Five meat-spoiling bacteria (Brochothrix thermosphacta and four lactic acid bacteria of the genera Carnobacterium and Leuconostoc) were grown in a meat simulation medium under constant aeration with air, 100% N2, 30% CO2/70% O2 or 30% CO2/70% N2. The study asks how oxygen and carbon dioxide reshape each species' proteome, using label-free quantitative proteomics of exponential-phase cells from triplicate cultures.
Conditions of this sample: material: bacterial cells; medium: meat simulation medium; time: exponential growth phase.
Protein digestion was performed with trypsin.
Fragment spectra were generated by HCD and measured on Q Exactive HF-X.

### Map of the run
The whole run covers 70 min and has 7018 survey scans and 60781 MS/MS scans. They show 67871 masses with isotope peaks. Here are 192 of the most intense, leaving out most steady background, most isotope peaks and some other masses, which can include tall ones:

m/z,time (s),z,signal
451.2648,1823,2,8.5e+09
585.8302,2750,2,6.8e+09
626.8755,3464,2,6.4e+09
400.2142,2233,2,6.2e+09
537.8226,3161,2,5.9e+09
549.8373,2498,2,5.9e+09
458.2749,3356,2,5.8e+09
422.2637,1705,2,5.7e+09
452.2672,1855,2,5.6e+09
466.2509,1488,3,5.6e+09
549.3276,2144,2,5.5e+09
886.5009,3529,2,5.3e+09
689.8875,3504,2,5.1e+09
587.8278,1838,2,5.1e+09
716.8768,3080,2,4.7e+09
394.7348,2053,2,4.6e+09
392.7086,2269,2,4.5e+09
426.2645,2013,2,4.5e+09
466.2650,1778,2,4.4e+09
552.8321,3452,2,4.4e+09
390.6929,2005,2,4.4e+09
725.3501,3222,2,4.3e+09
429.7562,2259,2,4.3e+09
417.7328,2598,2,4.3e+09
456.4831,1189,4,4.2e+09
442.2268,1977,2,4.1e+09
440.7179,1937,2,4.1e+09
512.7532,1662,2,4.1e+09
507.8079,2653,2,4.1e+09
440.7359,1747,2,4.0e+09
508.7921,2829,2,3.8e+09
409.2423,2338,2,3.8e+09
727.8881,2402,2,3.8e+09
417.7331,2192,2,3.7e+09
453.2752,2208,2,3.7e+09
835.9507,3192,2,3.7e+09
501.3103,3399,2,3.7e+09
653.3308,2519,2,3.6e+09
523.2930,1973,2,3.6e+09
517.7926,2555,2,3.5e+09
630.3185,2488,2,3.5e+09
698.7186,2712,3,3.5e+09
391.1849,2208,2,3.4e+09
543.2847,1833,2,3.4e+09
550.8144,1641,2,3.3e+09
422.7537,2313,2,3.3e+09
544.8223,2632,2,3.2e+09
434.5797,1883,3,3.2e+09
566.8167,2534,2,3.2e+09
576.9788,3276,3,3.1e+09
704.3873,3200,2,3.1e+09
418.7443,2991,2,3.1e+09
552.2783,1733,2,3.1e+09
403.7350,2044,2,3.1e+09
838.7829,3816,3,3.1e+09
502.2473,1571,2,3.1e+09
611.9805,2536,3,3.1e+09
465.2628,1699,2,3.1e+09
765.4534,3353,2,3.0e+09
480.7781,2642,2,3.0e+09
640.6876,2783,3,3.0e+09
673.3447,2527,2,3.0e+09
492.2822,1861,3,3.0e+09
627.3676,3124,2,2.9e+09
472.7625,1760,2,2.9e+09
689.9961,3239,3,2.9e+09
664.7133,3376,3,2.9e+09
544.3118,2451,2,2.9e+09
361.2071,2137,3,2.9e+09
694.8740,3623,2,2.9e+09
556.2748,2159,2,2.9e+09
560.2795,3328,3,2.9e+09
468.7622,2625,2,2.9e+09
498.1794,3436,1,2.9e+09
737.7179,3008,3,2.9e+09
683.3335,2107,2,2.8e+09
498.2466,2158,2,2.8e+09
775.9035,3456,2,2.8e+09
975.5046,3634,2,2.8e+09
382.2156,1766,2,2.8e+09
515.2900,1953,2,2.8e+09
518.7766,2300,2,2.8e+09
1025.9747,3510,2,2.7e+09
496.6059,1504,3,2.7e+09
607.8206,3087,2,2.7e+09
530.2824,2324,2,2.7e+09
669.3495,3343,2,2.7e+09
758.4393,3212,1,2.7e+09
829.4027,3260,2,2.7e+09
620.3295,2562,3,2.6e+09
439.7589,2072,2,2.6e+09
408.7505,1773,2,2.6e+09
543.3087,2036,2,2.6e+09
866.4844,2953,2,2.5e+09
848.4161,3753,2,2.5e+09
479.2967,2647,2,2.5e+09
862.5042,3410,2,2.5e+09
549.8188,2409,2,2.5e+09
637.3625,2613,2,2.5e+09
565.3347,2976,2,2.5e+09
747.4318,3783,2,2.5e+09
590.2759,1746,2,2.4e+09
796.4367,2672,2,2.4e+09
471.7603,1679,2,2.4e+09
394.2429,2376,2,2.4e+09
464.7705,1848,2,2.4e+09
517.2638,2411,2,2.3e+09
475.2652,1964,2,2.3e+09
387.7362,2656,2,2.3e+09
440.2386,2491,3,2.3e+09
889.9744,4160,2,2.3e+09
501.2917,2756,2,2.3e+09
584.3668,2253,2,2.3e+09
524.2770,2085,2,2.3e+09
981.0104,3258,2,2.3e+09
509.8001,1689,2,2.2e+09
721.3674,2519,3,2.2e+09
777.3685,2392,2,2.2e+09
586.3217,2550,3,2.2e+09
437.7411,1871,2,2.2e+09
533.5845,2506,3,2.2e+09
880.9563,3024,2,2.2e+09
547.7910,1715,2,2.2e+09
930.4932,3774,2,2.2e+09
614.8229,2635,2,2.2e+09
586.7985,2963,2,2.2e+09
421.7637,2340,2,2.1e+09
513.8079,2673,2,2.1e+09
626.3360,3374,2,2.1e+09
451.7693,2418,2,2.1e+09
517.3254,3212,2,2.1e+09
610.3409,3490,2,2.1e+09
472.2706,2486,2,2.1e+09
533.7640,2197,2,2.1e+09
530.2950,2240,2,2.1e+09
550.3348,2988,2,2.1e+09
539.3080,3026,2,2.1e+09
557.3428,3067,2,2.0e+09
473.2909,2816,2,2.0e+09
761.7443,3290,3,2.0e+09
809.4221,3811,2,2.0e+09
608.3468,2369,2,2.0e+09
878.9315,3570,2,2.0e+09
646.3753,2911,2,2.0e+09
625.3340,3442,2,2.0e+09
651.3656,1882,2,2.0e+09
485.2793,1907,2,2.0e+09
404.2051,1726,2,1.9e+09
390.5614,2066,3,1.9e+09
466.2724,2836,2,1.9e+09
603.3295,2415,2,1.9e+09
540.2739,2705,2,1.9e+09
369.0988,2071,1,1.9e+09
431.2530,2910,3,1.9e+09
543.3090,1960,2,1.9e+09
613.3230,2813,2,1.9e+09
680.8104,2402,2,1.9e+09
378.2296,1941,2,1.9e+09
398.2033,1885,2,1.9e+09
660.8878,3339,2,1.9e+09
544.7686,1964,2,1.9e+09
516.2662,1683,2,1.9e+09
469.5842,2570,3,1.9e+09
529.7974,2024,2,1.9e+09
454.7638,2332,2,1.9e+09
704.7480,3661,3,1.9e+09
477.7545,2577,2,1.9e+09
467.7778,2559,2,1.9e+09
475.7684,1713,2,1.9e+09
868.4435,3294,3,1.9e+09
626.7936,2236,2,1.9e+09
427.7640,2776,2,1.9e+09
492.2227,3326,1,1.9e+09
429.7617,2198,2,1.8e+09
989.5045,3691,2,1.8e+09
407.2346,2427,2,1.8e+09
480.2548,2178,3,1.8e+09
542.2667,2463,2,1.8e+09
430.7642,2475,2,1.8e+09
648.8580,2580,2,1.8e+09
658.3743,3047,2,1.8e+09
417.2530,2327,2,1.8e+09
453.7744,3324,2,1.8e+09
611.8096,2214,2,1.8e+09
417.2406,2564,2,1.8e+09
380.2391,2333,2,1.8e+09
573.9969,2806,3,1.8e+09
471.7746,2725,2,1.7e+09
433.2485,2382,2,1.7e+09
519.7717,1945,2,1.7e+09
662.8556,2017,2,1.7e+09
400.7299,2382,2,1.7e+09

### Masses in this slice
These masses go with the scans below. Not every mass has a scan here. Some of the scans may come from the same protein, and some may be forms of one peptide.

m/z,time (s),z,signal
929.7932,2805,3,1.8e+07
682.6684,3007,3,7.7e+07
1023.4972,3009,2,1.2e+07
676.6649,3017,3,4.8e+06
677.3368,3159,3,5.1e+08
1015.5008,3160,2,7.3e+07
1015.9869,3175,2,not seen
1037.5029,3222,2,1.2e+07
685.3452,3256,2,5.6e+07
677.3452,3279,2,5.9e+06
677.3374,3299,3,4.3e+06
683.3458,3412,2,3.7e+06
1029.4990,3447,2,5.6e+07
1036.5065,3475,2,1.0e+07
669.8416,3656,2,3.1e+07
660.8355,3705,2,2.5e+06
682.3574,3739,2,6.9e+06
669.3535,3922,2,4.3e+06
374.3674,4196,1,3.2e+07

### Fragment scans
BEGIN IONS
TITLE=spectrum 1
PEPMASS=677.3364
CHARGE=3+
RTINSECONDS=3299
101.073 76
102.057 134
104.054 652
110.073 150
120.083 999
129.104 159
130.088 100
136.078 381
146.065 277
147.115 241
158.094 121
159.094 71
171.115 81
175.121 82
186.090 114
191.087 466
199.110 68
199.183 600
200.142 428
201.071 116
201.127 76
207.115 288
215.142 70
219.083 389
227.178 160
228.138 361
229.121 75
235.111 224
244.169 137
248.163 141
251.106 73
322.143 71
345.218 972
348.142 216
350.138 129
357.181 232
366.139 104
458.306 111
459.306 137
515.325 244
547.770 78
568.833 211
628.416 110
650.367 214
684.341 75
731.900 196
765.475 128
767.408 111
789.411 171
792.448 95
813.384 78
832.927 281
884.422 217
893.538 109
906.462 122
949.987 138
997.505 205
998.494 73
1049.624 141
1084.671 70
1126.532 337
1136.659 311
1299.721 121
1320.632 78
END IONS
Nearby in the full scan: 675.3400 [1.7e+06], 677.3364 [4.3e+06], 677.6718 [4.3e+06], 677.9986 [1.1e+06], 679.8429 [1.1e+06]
Sequence: MSFSDYYSGVQHIGIPTK
Probability correct: 99%
From: VOC family protein (KII88_01870, A0AB35FXA3)
Explained peaks: y1 147.115; y2 248.163; y3 345.218; y4 458.306; y5 515.325; y6 628.416; y7 765.475; y8 893.538; y10 1049.624; y11 1136.659; y11²⁺ 568.833; y12 1299.721; y12²⁺ 650.367; y13²⁺ 731.900; y14²⁺ 789.411; y15²⁺ 832.927; y16²⁺ 906.462; y17²⁺ 949.987; b2 219.083; y1-H2O 129.104; y1-NH3 130.088; b2-H2O 201.071; b3-H2O 348.142; a2 191.087; internal IG 171.115; internal PT 199.110; internal VQ-CO 200.142; internal SF-CO 207.115; internal VQ 228.138; internal SF 235.111; internal YS 251.106; internal SFS 322.143; internal FSD 350.138; imm(Q) 101.073; imm(M) 104.054; imm(H) 110.073; imm(F) 120.083; imm(Y) 136.078

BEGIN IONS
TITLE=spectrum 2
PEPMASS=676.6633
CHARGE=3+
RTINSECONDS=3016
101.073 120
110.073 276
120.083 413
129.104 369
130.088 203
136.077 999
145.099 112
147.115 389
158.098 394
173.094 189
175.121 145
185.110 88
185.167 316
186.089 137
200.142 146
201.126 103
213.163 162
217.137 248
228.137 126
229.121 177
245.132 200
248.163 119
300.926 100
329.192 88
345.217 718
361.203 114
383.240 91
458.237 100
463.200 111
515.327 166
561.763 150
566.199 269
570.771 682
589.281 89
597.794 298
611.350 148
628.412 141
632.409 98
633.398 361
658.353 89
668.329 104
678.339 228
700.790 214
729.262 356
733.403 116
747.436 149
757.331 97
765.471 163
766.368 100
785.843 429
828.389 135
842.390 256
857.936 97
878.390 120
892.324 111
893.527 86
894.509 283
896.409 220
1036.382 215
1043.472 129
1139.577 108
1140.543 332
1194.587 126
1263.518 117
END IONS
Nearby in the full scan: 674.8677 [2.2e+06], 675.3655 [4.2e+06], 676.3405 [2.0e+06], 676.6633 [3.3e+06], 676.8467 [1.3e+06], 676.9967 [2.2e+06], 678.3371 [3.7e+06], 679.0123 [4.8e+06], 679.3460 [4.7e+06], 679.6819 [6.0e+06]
Sequence: M(ox)S(-h2o)FSDYYSGVQHIGIPTK
Probability correct: 25%
Other possibilities: M(ox)SFS(-h2o)DYYSGVQHIGIPTK (25%); M(ox)SFSD(-h2o)YYSGVQHIGIPTK (25%); M(ox)SFSDYYS(-h2o)GVQHIGIPTK (10%)
The site of the modification is ambiguous.
From: VOC family protein (KII88_01870, A0AB35FXA3)
Explained peaks for the leading candidate: y1 147.115; y2 248.163; y3 345.217; y5 515.327; y6 628.412; y7 765.471; y7²⁺ 383.240; y8 893.527; b5 566.199; b6 729.262; b7 892.324; b9 1036.382; b11 1263.518; b12²⁺ 700.790; b13²⁺ 757.331; b14²⁺ 785.843; b15²⁺ 842.390; y1-H2O 129.104; y1-NH3 130.088; internal VQ-CO 200.142; internal VQ 228.137; imm(Q) 101.073; imm(H) 110.073; imm(F) 120.083; imm(Y) 136.077

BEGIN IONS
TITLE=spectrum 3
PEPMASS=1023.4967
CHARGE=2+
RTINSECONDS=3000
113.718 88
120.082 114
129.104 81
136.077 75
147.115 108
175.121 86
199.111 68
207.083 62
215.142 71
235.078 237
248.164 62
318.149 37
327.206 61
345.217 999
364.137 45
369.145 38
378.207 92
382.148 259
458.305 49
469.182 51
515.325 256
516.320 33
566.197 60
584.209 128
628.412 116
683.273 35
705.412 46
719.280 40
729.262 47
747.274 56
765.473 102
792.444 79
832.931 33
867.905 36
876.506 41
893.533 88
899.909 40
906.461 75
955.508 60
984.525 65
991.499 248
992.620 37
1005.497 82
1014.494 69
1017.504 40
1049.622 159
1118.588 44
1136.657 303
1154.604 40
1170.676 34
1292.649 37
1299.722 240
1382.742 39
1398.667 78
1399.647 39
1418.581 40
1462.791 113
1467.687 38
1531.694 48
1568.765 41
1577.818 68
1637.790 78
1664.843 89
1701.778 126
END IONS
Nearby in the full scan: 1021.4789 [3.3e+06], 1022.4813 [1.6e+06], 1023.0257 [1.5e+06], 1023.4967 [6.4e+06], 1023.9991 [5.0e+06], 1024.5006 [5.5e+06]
Compared with scan 1, the neutral mass is about 15.99 Da heavier. The peaks in common include that scan's y6, y7, y8, y10, y11, y12, y15²⁺ and y16²⁺. Shifted by that mass: that scan's b2 to 235.078.
Sequence: M(ox)SFSDYYSGVQHIGIPTK
Probability correct: 99%
From: VOC family protein (KII88_01870, A0AB35FXA3)
Explained peaks: y1 147.115; y2 248.164; y3 345.217; y4 458.305; y5 515.325; y6 628.412; y7 765.473; y8 893.533; y10 1049.622; y11 1136.657; y12 1299.722; y13 1462.791; y14 1577.818; y15 1664.843; y15²⁺ 832.931; y16²⁺ 906.461; b2 235.078; b3 382.148; b4 469.182; b5 584.209; b6 747.274; b12 1418.581; b15 1701.778; y1-H2O 129.104; y3-H2O 327.206; y8-NH3 876.506; b3-CH4SO 318.149; b3-H2O 364.137; b5-H2O 566.197; b6-CH4SO 683.273; b6-H2O 729.262; b15-CH4SO 1637.790; a2 207.083; a6 719.280; parent-CH4SO²⁺ 991.499; parent-H2O²⁺ 1014.494; internal PT 199.111; imm(F) 120.082; imm(Y) 136.077

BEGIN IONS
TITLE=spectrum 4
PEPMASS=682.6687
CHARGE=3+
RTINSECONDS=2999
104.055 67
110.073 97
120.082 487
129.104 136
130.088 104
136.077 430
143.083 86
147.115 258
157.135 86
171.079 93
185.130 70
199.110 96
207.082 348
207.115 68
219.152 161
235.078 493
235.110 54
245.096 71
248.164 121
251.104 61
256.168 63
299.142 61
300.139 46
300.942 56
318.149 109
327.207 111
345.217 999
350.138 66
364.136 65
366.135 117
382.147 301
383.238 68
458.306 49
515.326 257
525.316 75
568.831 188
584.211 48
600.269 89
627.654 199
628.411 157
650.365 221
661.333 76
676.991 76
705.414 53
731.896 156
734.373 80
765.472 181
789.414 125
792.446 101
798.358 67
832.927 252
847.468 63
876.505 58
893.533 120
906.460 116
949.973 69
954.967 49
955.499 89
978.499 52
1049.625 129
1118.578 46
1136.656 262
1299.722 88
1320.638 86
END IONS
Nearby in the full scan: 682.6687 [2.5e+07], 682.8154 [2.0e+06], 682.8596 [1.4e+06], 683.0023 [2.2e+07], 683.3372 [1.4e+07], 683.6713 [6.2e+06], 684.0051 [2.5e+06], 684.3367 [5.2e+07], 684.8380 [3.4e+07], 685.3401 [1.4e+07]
The same neutral mass as scan 3, in a different charge state and at about the same time. Recurring here: scan 3's y6, y7, y8, y10, y11, y12, y15²⁺ and y16²⁺.
Sequence: M(ox)SFSDYYSGVQHIGIPTK
Probability correct: 99%
From: VOC family protein (KII88_01870, A0AB35FXA3)
Explained peaks: y1 147.115; y2 248.164; y3 345.217; y4 458.306; y5 515.326; y6 628.411; y7 765.472; y7²⁺ 383.238; y8 893.533; y10 1049.625; y10²⁺ 525.316; y11 1136.656; y11²⁺ 568.831; y12 1299.722; y12²⁺ 650.365; y13²⁺ 731.896; y14²⁺ 789.414; y15²⁺ 832.927; y16²⁺ 906.460; y17²⁺ 949.973; b2 235.078; b3 382.147; b5 584.211; y1-H2O 129.104; y1-NH3 130.088; y3-H2O 327.207; y8-NH3 876.505; b2-CH4SO 171.079; b3-CH4SO 318.149; b3-H2O 364.136; a2 207.082; parent-CH4SO³⁺ 661.333; parent-NH3³⁺ 676.991; internal PT 199.110; internal SF-CO 207.115; internal SF 235.110; internal YS 251.104; internal FSD 350.138; internal SDY 366.135; imm(M) 104.055; imm(H) 110.073; imm(F) 120.082; imm(Y) 136.077

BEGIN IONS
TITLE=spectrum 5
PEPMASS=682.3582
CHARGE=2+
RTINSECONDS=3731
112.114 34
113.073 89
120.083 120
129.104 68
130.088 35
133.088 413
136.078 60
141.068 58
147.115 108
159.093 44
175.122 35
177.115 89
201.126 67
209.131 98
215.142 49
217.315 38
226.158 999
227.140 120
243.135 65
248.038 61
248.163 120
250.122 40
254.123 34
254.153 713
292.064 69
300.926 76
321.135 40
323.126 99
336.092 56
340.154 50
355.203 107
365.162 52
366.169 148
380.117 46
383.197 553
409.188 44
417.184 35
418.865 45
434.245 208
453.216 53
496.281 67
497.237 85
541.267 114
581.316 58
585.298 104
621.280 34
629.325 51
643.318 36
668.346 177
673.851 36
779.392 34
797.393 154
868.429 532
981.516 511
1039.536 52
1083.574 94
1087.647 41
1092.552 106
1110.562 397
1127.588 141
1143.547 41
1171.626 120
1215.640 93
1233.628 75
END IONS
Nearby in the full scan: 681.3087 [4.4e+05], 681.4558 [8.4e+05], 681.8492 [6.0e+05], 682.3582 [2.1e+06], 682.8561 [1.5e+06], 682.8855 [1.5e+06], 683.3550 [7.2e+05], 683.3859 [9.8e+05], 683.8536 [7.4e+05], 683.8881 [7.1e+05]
Sequence: (+26)-NLEIAESFWTK
Probability correct: 85%
From: a variant or close relative of VOC family protein (KII88_01870, A0AB35FXA3)
Explained peaks: y1 147.115; y2 248.163; y3 434.245; y4 581.316; y5 668.346; y6 797.393; y7 868.429; y8 981.516; y9 1110.562; b1 141.068; b2 254.153; b3 383.197; b4 496.281; y1-H2O 129.104; y1-NH3 130.088; y9-H2O 1092.552; b3-NH3 366.169; a1 113.073; a2 226.158; a3 355.203; internal LE-CO 215.142; internal LE 243.135; imm(F) 120.083; imm(W) 159.093

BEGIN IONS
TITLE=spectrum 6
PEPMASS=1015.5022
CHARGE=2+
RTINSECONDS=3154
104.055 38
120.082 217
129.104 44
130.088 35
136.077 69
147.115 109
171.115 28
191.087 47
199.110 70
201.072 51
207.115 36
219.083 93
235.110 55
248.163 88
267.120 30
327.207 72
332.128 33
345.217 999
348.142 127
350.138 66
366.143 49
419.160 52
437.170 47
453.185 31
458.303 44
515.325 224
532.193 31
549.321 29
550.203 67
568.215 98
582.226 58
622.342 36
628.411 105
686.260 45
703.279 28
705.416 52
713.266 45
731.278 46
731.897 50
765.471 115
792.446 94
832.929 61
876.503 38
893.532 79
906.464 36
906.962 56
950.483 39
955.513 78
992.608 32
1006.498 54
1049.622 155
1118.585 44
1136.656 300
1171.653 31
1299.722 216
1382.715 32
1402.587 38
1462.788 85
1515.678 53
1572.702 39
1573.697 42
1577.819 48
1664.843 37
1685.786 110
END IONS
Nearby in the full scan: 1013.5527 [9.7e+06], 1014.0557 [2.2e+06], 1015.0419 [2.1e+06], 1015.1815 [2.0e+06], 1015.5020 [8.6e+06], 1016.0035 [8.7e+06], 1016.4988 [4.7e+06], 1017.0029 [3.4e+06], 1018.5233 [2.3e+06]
Same neutral mass as scan 1, in a different charge state, but 2 min earlier. Shared peaks include scan 1's y7, y8, y10, y11, y12, y13²⁺, y15²⁺ and y16²⁺.
Sequence: MSFSDYYSGVQHIGIPTK
Probability correct: 99%
From: VOC family protein (KII88_01870, A0AB35FXA3)
Explained peaks: y1 147.115; y2 248.163; y3 345.217; y4 458.303; y5 515.325; y6 628.411; y7 765.471; y8 893.532; y9 992.608; y10 1049.622; y11 1136.656; y12 1299.722; y13 1462.788; y13²⁺ 731.897; y14 1577.819; y15 1664.843; y15²⁺ 832.929; y16²⁺ 906.464; b2 219.083; b4 453.185; b5 568.215; b6 731.278; b12 1402.587; b13 1515.678; b14 1572.702; b15 1685.786; y1-H2O 129.104; y1-NH3 130.088; y3-H2O 327.207; y8-NH3 876.503; b2-H2O 201.072; b3-H2O 348.142; b5-H2O 550.203; b6-H2O 713.266; a2 191.087; parent-H2O²⁺ 1006.498; internal IG 171.115; internal PT 199.110; internal SF-CO 207.115; internal SF 235.110; internal FSD-H2O 332.128; internal FSD 350.138; internal SFSD 437.170; imm(M) 104.055; imm(F) 120.082; imm(Y) 136.077; y16²⁺+i 906.962; b14+i 1573.697

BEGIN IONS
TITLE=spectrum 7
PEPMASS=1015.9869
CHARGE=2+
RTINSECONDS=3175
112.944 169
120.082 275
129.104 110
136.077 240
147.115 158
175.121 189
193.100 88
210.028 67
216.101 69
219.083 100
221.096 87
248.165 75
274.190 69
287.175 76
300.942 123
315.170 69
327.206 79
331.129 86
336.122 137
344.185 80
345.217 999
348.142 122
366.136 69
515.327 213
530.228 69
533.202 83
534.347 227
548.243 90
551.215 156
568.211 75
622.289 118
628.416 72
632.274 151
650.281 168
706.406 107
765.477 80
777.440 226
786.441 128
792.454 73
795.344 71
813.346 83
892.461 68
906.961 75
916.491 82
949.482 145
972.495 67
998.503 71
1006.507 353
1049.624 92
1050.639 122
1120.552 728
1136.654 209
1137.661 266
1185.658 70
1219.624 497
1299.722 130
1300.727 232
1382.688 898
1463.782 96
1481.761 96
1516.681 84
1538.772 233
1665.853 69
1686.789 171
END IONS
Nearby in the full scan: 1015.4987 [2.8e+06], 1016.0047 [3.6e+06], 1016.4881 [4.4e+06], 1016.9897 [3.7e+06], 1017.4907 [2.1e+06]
Sequence: unidentified

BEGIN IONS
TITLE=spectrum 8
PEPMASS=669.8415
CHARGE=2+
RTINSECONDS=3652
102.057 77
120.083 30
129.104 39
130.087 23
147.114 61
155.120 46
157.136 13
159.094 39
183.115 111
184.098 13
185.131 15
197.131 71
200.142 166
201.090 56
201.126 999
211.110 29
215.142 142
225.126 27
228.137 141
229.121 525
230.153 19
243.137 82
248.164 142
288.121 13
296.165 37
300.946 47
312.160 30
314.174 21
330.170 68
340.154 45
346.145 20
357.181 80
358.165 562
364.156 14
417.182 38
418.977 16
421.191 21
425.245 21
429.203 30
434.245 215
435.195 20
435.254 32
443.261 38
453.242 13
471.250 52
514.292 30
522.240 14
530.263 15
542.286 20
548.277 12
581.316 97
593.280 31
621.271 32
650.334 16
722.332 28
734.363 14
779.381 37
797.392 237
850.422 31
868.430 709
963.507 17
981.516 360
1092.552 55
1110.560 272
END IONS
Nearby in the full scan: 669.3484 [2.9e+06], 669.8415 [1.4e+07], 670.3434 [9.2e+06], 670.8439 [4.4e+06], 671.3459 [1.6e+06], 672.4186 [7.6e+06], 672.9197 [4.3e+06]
Relative to scan 5, the neutral mass is about 25.03 Da lighter. Recurring here: scan 5's y1, y2, y3, y4, y6, y7, y8 and y9. Shifted by that mass: scan 5's b2 to 229.121, b3 to 358.165, b4 to 471.250.
Sequence: N(deam)LEIAESFWTK
Probability correct: 99%
From: a variant or close relative of VOC family protein (KII88_01870, A0AB35FXA3)
Explained peaks: y1 147.114; y2 248.164; y3 434.245; y4 581.316; y6 797.392; y7 868.430; y8 981.516; y9 1110.560; b2 229.121; b3 358.165; b4 471.250; b5 542.286; y1-H2O 129.104; y1-NH3 130.087; y2-H2O 230.153; y5-H2O 650.334; y6-H2O 779.381; y7-H2O 850.422; y8-H2O 963.507; y9-H2O 1092.552; b2-H2O 211.110; b3-H2O 340.154; b4-H2O 453.242; a2 201.126; a3 330.170; a5 514.292; internal IA-CO 157.136; internal IA 185.131; internal AE 201.090; internal LE-CO 215.142; internal LE-H2O 225.126; internal LE 243.137; internal AES 288.121; internal EIA-H2O 296.165; internal EIA 314.174; internal ESF-H2O 346.145; internal ESF 364.156; internal SFW 421.191; internal AESF 435.195; internal SFWT 522.240; imm(E) 102.057; imm(F) 120.083; imm(W) 159.094

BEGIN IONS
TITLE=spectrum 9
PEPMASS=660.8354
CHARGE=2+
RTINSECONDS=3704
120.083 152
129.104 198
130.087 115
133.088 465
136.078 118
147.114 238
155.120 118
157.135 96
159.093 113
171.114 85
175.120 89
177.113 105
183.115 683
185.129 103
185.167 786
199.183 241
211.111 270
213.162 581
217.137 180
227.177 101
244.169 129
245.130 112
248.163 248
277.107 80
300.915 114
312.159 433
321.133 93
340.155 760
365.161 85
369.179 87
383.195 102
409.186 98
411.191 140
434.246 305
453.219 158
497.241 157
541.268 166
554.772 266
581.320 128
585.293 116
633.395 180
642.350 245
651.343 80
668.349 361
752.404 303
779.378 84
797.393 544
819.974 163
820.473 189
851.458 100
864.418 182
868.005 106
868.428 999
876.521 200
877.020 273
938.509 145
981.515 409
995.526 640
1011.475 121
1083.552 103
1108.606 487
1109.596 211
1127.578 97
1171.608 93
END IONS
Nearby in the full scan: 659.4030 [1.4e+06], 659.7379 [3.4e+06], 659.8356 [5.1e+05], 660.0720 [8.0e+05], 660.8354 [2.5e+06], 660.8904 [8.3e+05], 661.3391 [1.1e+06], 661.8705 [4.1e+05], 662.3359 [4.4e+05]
Compared with scan 8, this peptide measures about 18.01 Da lighter. Recurring here: that scan's y1, y2, y3, y4, y6, y7 and y8. Shifted by that mass: that scan's b2 to 211.111, b3 to 340.155.
Sequence: N(-nh3)LEIAESFWTK
Probability correct: 75%
From: a variant or close relative of VOC family protein (KII88_01870, A0AB35FXA3), if the peptide is right
Explained peaks: y1 147.114; y2 248.163; y3 434.246; y4 581.320; y5 668.349; y6 797.393; y7 868.428; y8 981.515; b2 211.111; b3 340.155; y1-H2O 129.104; y1-NH3 130.087; y6-H2O 779.378; a2 183.115; a3 312.159; imm(F) 120.083; imm(W) 159.093

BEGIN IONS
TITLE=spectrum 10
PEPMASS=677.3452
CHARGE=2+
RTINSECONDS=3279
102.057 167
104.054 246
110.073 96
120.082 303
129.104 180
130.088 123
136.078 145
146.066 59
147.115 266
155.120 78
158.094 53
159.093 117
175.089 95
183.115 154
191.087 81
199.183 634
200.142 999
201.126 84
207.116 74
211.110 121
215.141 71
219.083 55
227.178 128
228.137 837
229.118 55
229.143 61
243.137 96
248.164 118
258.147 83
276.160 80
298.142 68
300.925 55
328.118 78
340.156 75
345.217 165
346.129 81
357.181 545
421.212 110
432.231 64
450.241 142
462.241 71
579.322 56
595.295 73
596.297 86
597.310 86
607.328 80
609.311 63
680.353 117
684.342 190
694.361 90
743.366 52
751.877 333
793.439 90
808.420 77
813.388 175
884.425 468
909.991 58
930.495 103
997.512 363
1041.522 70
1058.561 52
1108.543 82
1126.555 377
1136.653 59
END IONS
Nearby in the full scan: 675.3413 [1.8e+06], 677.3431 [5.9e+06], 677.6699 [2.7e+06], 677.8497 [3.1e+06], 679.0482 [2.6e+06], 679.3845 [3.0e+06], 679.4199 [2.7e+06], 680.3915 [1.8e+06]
Sequence: NLEIAESFW(ox)TK
Probability correct: 90%
From: a variant or close relative of VOC family protein (KII88_01870, A0AB35FXA3)
Explained peaks: y1 147.115; y2 248.164; y3 450.241; y4 597.310; y5 684.342; y6 813.388; y7 884.425; y8 997.512; y9 1126.555; b2 228.137; b3 357.181; y1-H2O 129.104; y1-NH3 130.088; y3-H2O 432.231; y9-H2O 1108.543; b2-NH3 211.110; b3-NH3 340.156; a2 200.142; internal LE-CO 215.141; internal LE 243.137; imm(E) 102.057; imm(F) 120.082; imm(W) 159.093

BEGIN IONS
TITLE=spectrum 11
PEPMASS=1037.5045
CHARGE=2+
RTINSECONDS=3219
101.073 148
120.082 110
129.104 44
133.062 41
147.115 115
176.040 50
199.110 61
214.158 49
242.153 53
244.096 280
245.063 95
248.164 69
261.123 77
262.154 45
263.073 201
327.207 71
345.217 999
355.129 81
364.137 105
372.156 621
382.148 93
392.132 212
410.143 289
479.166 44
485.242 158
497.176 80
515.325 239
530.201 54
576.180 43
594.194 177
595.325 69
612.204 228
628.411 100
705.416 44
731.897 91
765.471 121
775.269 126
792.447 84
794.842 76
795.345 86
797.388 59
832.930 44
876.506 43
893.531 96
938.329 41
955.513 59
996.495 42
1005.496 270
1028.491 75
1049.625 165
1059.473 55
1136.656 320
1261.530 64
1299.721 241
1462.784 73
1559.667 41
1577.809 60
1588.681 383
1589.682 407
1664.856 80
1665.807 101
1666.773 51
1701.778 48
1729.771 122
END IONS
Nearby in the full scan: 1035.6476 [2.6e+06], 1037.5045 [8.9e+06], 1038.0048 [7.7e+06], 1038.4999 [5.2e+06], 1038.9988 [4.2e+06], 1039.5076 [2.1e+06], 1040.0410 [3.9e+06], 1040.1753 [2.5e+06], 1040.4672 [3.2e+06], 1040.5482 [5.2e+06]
Against scan 4, this peptide measures about 28.01 Da heavier. The peaks in common include scan 4's y6, y7, y8, y10, y11, y12, y13²⁺ and y15²⁺.
Sequence: (fo)-M(ox)SFSDYYSGVQHIGIPTK
Probability correct: 55%
Other possibilities: M(ox)S(fo)FSDYYSGVQHIGIPTK (35%)
The site of the modification is ambiguous.
From: VOC family protein (KII88_01870, A0AB35FXA3)
Explained peaks for the leading candidate: y1 147.115; y2 248.164; y3 345.217; y5 515.325; y6 628.411; y7 765.471; y8 893.531; y10 1049.625; y11 1136.656; y12 1299.721; y13 1462.784; y13²⁺ 731.897; y14 1577.809; y15 1664.856; y15²⁺ 832.930; b1 176.040; b2 263.073; b3 410.143; b4 497.176; b5 612.204; b6 775.269; b7 938.329; b13 1559.667; b15 1729.771; y1-H2O 129.104; y3-H2O 327.207; y8-NH3 876.506; b2-H2O 245.063; b3-H2O 392.132; b4-H2O 479.166; b5-H2O 594.194; a3 382.148; a15 1701.778; parent-CH4SO²⁺ 1005.496; parent-H2O²⁺ 1028.491; internal PT 199.110; imm(Q) 101.073; imm(F) 120.082

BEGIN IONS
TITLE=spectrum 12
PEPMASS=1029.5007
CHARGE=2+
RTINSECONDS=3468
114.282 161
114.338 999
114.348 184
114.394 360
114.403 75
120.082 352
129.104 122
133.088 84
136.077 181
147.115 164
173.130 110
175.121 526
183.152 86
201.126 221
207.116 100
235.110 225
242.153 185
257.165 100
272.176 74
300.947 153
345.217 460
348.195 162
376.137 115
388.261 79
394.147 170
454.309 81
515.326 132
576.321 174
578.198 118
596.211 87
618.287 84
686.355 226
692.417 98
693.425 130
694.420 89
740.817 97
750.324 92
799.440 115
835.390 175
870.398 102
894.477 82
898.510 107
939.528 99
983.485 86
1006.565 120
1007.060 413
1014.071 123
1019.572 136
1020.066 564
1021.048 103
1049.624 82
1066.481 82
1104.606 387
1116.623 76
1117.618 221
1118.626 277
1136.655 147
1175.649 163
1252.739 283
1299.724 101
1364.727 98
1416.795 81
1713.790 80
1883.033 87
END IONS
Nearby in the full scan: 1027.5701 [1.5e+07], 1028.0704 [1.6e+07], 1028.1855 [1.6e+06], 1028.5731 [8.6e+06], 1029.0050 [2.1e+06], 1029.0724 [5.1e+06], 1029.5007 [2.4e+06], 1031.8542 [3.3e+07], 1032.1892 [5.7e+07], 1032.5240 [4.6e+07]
Sequence: MS(fo)FSDYYSGVQHIGIPTK
Probability correct: 30%
Other possibilities: (fo)-MSFSDYYSGVQHIGIPTK (5%)
The site of the modification is ambiguous.
From: VOC family protein (KII88_01870, A0AB35FXA3), if the peptide is right
Explained peaks for the leading candidate: y1 147.115; y3 345.217; y5 515.326; y10 1049.624; y11 1136.655; y12 1299.724; b3 394.147; b5 596.211; b15 1713.790; y1-H2O 129.104; b3-H2O 376.137; b5-H2O 578.198; imm(F) 120.082; imm(Y) 136.077

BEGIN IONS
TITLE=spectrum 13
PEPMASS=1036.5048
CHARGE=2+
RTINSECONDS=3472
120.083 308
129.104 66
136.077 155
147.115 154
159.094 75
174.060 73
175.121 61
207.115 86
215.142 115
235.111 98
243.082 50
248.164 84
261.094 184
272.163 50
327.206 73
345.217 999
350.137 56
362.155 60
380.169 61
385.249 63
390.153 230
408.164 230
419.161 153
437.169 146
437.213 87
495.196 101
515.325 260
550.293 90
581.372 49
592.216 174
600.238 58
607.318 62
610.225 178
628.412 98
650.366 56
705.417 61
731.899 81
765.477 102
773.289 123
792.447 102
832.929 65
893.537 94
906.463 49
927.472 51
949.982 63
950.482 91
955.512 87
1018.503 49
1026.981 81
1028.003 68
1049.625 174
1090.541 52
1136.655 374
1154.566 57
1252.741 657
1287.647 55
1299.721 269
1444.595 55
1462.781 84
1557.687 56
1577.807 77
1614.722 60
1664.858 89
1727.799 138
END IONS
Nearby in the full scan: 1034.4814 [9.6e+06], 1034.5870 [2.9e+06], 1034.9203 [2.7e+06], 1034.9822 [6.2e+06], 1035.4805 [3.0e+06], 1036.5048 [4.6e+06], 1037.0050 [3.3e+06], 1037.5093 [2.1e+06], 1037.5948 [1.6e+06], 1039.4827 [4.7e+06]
Relative to scan 6, this peptide measures about 42.01 Da heavier. Recurring here: scan 6's y11, y12, y13, y13²⁺, y14, y15, y15²⁺ and y16²⁺. Moved by the same mass: scan 6's b2 to 261.094, b4 to 495.196, b5 to 610.225, b6 to 773.289, b12 to 1444.595.
Sequence: (ac)-MSFSDYYSGVQHIGIPTK
Probability correct: 99%
From: VOC family protein (KII88_01870, A0AB35FXA3)
Explained peaks: y1 147.115; y2 248.164; y3 345.217; y5 515.325; y6 628.412; y7 765.477; y8 893.537; y10 1049.625; y11 1136.655; y12 1299.721; y12²⁺ 650.366; y13 1462.781; y13²⁺ 731.899; y14 1577.807; y15 1664.858; y15²⁺ 832.929; y16²⁺ 906.463; y17²⁺ 949.982; b1 174.060; b2 261.094; b3 408.164; b4 495.196; b5 610.225; b6 773.289; b12 1444.595; b13 1557.687; b14 1614.722; b15 1727.799; y1-H2O 129.104; y3-H2O 327.206; b2-H2O 243.082; b3-H2O 390.153; b5-H2O 592.216; a3 380.169; internal SF-CO 207.115; internal SF 235.111; internal FSD 350.137; internal SFSD 437.169; imm(F) 120.083; imm(Y) 136.077; y17²⁺+i 950.482

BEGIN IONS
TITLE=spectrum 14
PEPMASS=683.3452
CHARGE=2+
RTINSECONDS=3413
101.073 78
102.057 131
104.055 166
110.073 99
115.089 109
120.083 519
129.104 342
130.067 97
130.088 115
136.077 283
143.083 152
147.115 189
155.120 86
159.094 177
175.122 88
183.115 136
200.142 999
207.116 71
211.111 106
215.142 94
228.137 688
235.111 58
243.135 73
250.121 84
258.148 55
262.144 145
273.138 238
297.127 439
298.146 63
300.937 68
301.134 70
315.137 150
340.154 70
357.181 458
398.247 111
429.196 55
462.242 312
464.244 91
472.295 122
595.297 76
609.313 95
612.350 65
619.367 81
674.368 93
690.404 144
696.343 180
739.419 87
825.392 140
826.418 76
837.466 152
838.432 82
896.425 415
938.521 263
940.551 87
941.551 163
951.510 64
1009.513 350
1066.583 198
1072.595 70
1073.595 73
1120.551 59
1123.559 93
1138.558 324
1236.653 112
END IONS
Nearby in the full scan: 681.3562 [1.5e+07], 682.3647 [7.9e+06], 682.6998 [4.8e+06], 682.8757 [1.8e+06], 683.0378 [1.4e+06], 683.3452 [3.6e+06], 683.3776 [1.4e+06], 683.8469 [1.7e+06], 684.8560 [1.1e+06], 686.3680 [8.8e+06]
Against scan 10, this peptide measures about 12.00 Da heavier. The peaks in common include scan 10's b2, b3 and y1. Moved by the same mass: that scan's y3 to 462.242, y4 to 609.313, y5 to 696.343, y6 to 825.392, y7 to 896.425.
Sequence: NLEIAESFWT(fo)K
Probability correct: 90%
From: a variant or close relative of VOC family protein (KII88_01870, A0AB35FXA3)
Explained peaks: y1 147.115; y3 462.242; y4 609.313; y5 696.343; y6 825.392; y7 896.425; y8 1009.513; y9 1138.558; b2 228.137; b3 357.181; y1-H2O 129.104; y1-NH3 130.088; y2-H2O 258.148; y9-H2O 1120.551; b2-NH3 211.111; b3-NH3 340.154; a2 200.142; internal SF-CO 207.116; internal LE-CO 215.142; internal SF 235.111; internal LE 243.135; imm(E) 102.057; imm(F) 120.083; imm(W) 159.094

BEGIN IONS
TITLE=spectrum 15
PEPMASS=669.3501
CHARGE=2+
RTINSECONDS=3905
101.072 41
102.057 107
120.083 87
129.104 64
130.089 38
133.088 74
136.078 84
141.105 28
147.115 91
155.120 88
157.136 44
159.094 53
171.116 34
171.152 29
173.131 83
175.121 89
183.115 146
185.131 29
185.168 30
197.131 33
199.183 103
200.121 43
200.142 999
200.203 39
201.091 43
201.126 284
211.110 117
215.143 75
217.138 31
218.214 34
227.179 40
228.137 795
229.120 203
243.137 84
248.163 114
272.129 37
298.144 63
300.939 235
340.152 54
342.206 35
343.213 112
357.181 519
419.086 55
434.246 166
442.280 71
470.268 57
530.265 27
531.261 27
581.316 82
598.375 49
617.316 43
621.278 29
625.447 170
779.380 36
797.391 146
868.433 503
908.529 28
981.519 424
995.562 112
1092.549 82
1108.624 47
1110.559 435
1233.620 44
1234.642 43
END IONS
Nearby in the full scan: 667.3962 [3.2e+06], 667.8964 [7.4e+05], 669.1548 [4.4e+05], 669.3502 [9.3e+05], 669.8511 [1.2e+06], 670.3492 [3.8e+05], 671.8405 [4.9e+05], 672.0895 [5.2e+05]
Against scan 8, this peptide measures about 0.98 Da lighter. The peaks in common include scan 8's y1, y2, y3, y4, y6, y7, y8 and y9. Shifted by that mass: that scan's b2 to 228.137, b3 to 357.181, b4 to 470.268.
Sequence: NLEIAESFWTK
Probability correct: 99%
From: a variant or close relative of VOC family protein (KII88_01870, A0AB35FXA3)
Explained peaks: y1 147.115; y2 248.163; y3 434.246; y4 581.316; y6 797.391; y7 868.433; y8 981.519; y9 1110.559; b2 228.137; b3 357.181; b4 470.268; y1-H2O 129.104; y1-NH3 130.089; y6-H2O 779.380; y9-H2O 1092.549; b2-NH3 211.110; b3-NH3 340.152; a2 200.142; internal IA-CO 157.136; internal IA 185.131; internal AE 201.091; internal LE-CO 215.143; internal LE 243.137; imm(E) 102.057; imm(F) 120.083; imm(W) 159.094

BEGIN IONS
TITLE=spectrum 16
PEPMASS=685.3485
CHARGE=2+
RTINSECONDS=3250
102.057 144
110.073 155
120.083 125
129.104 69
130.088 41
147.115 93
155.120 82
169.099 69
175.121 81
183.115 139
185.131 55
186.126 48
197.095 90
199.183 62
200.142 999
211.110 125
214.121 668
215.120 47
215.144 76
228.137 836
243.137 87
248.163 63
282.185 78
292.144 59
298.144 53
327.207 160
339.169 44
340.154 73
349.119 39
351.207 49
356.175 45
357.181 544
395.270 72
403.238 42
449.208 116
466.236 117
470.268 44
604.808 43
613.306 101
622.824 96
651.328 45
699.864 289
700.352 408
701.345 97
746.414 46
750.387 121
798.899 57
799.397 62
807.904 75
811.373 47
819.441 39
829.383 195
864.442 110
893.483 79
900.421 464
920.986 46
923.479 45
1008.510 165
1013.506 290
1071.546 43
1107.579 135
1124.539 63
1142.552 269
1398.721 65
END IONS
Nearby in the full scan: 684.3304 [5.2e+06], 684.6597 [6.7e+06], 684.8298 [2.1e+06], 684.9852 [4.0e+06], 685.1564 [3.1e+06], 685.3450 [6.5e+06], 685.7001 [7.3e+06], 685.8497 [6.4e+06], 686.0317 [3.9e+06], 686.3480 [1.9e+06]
Relative to scan 15, the neutral mass is about 32.00 Da heavier. Shared peaks include that scan's b2, b3, b4, y1 and y2. Shifted by that mass: that scan's y3 to 466.236, y4 to 613.306, y6 to 829.383, y7 to 900.421, y8 to 1013.506.
Sequence: NLEIAESFW(diox)TK
Probability correct: 90%
From: a variant or close relative of VOC family protein (KII88_01870, A0AB35FXA3)
Explained peaks: y1 147.115; y2 248.163; y3 466.236; y4 613.306; y6 829.383; y7 900.421; y8 1013.506; y9 1142.552; b2 228.137; b3 357.181; b4 470.268; y1-H2O 129.104; y1-NH3 130.088; y3-NH3 449.208; y6-H2O 811.373; y9-H2O 1124.539; b2-NH3 211.110; b3-H2O 339.169; b3-NH3 340.154; a2 200.142; internal IA 185.131; internal LE 243.137; imm(E) 102.057; imm(F) 120.083

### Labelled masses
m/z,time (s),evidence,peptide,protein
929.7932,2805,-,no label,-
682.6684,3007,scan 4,M(ox)SFSDYYSGVQHIGIPTK,VOC family protein (A0AB35FXA3)
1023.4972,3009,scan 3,M(ox)SFSDYYSGVQHIGIPTK,VOC family protein (A0AB35FXA3)
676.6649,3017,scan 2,M(ox)S(-h2o)FSDYYSGVQHIGIPTK (site uncertain),VOC family protein (A0AB35FXA3)
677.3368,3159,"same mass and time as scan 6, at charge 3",MSFSDYYSGVQHIGIPTK,VOC family protein (A0AB35FXA3)
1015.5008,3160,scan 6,MSFSDYYSGVQHIGIPTK,VOC family protein (A0AB35FXA3)
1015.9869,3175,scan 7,no label,-
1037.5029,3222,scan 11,(fo)-M(ox)SFSDYYSGVQHIGIPTK (site uncertain),VOC family protein (A0AB35FXA3)
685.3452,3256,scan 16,NLEIAESFW(diox)TK,a variant or close relative of VOC family protein (A0AB35FXA3)
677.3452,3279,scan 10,NLEIAESFW(ox)TK,a variant or close relative of VOC family protein (A0AB35FXA3)
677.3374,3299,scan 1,MSFSDYYSGVQHIGIPTK,VOC family protein (A0AB35FXA3)
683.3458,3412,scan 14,NLEIAESFWT(fo)K,a variant or close relative of VOC family protein (A0AB35FXA3)
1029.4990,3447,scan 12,MS(fo)FSDYYSGVQHIGIPTK (only a guess),"VOC family protein (A0AB35FXA3), if the peptide is right"
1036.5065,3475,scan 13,(ac)-MSFSDYYSGVQHIGIPTK,VOC family protein (A0AB35FXA3)
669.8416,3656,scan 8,N(deam)LEIAESFWTK,a variant or close relative of VOC family protein (A0AB35FXA3)
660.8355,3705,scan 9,N(-nh3)LEIAESFWTK (uncertain),"a variant or close relative of VOC family protein (A0AB35FXA3), if the peptide is right"
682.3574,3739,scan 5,(+26)-NLEIAESFWTK,a variant or close relative of VOC family protein (A0AB35FXA3)
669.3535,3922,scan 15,NLEIAESFWTK,a variant or close relative of VOC family protein (A0AB35FXA3)
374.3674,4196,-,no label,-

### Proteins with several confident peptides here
- Scans 1, 2, 3, 4, 5, 6, 8, 10, 11, 13, 14, 15 and 16: 2 peptides of VOC family protein (KII88_01870, A0AB35FXA3) or of its close relatives. Scans 9 and 12 may belong here too.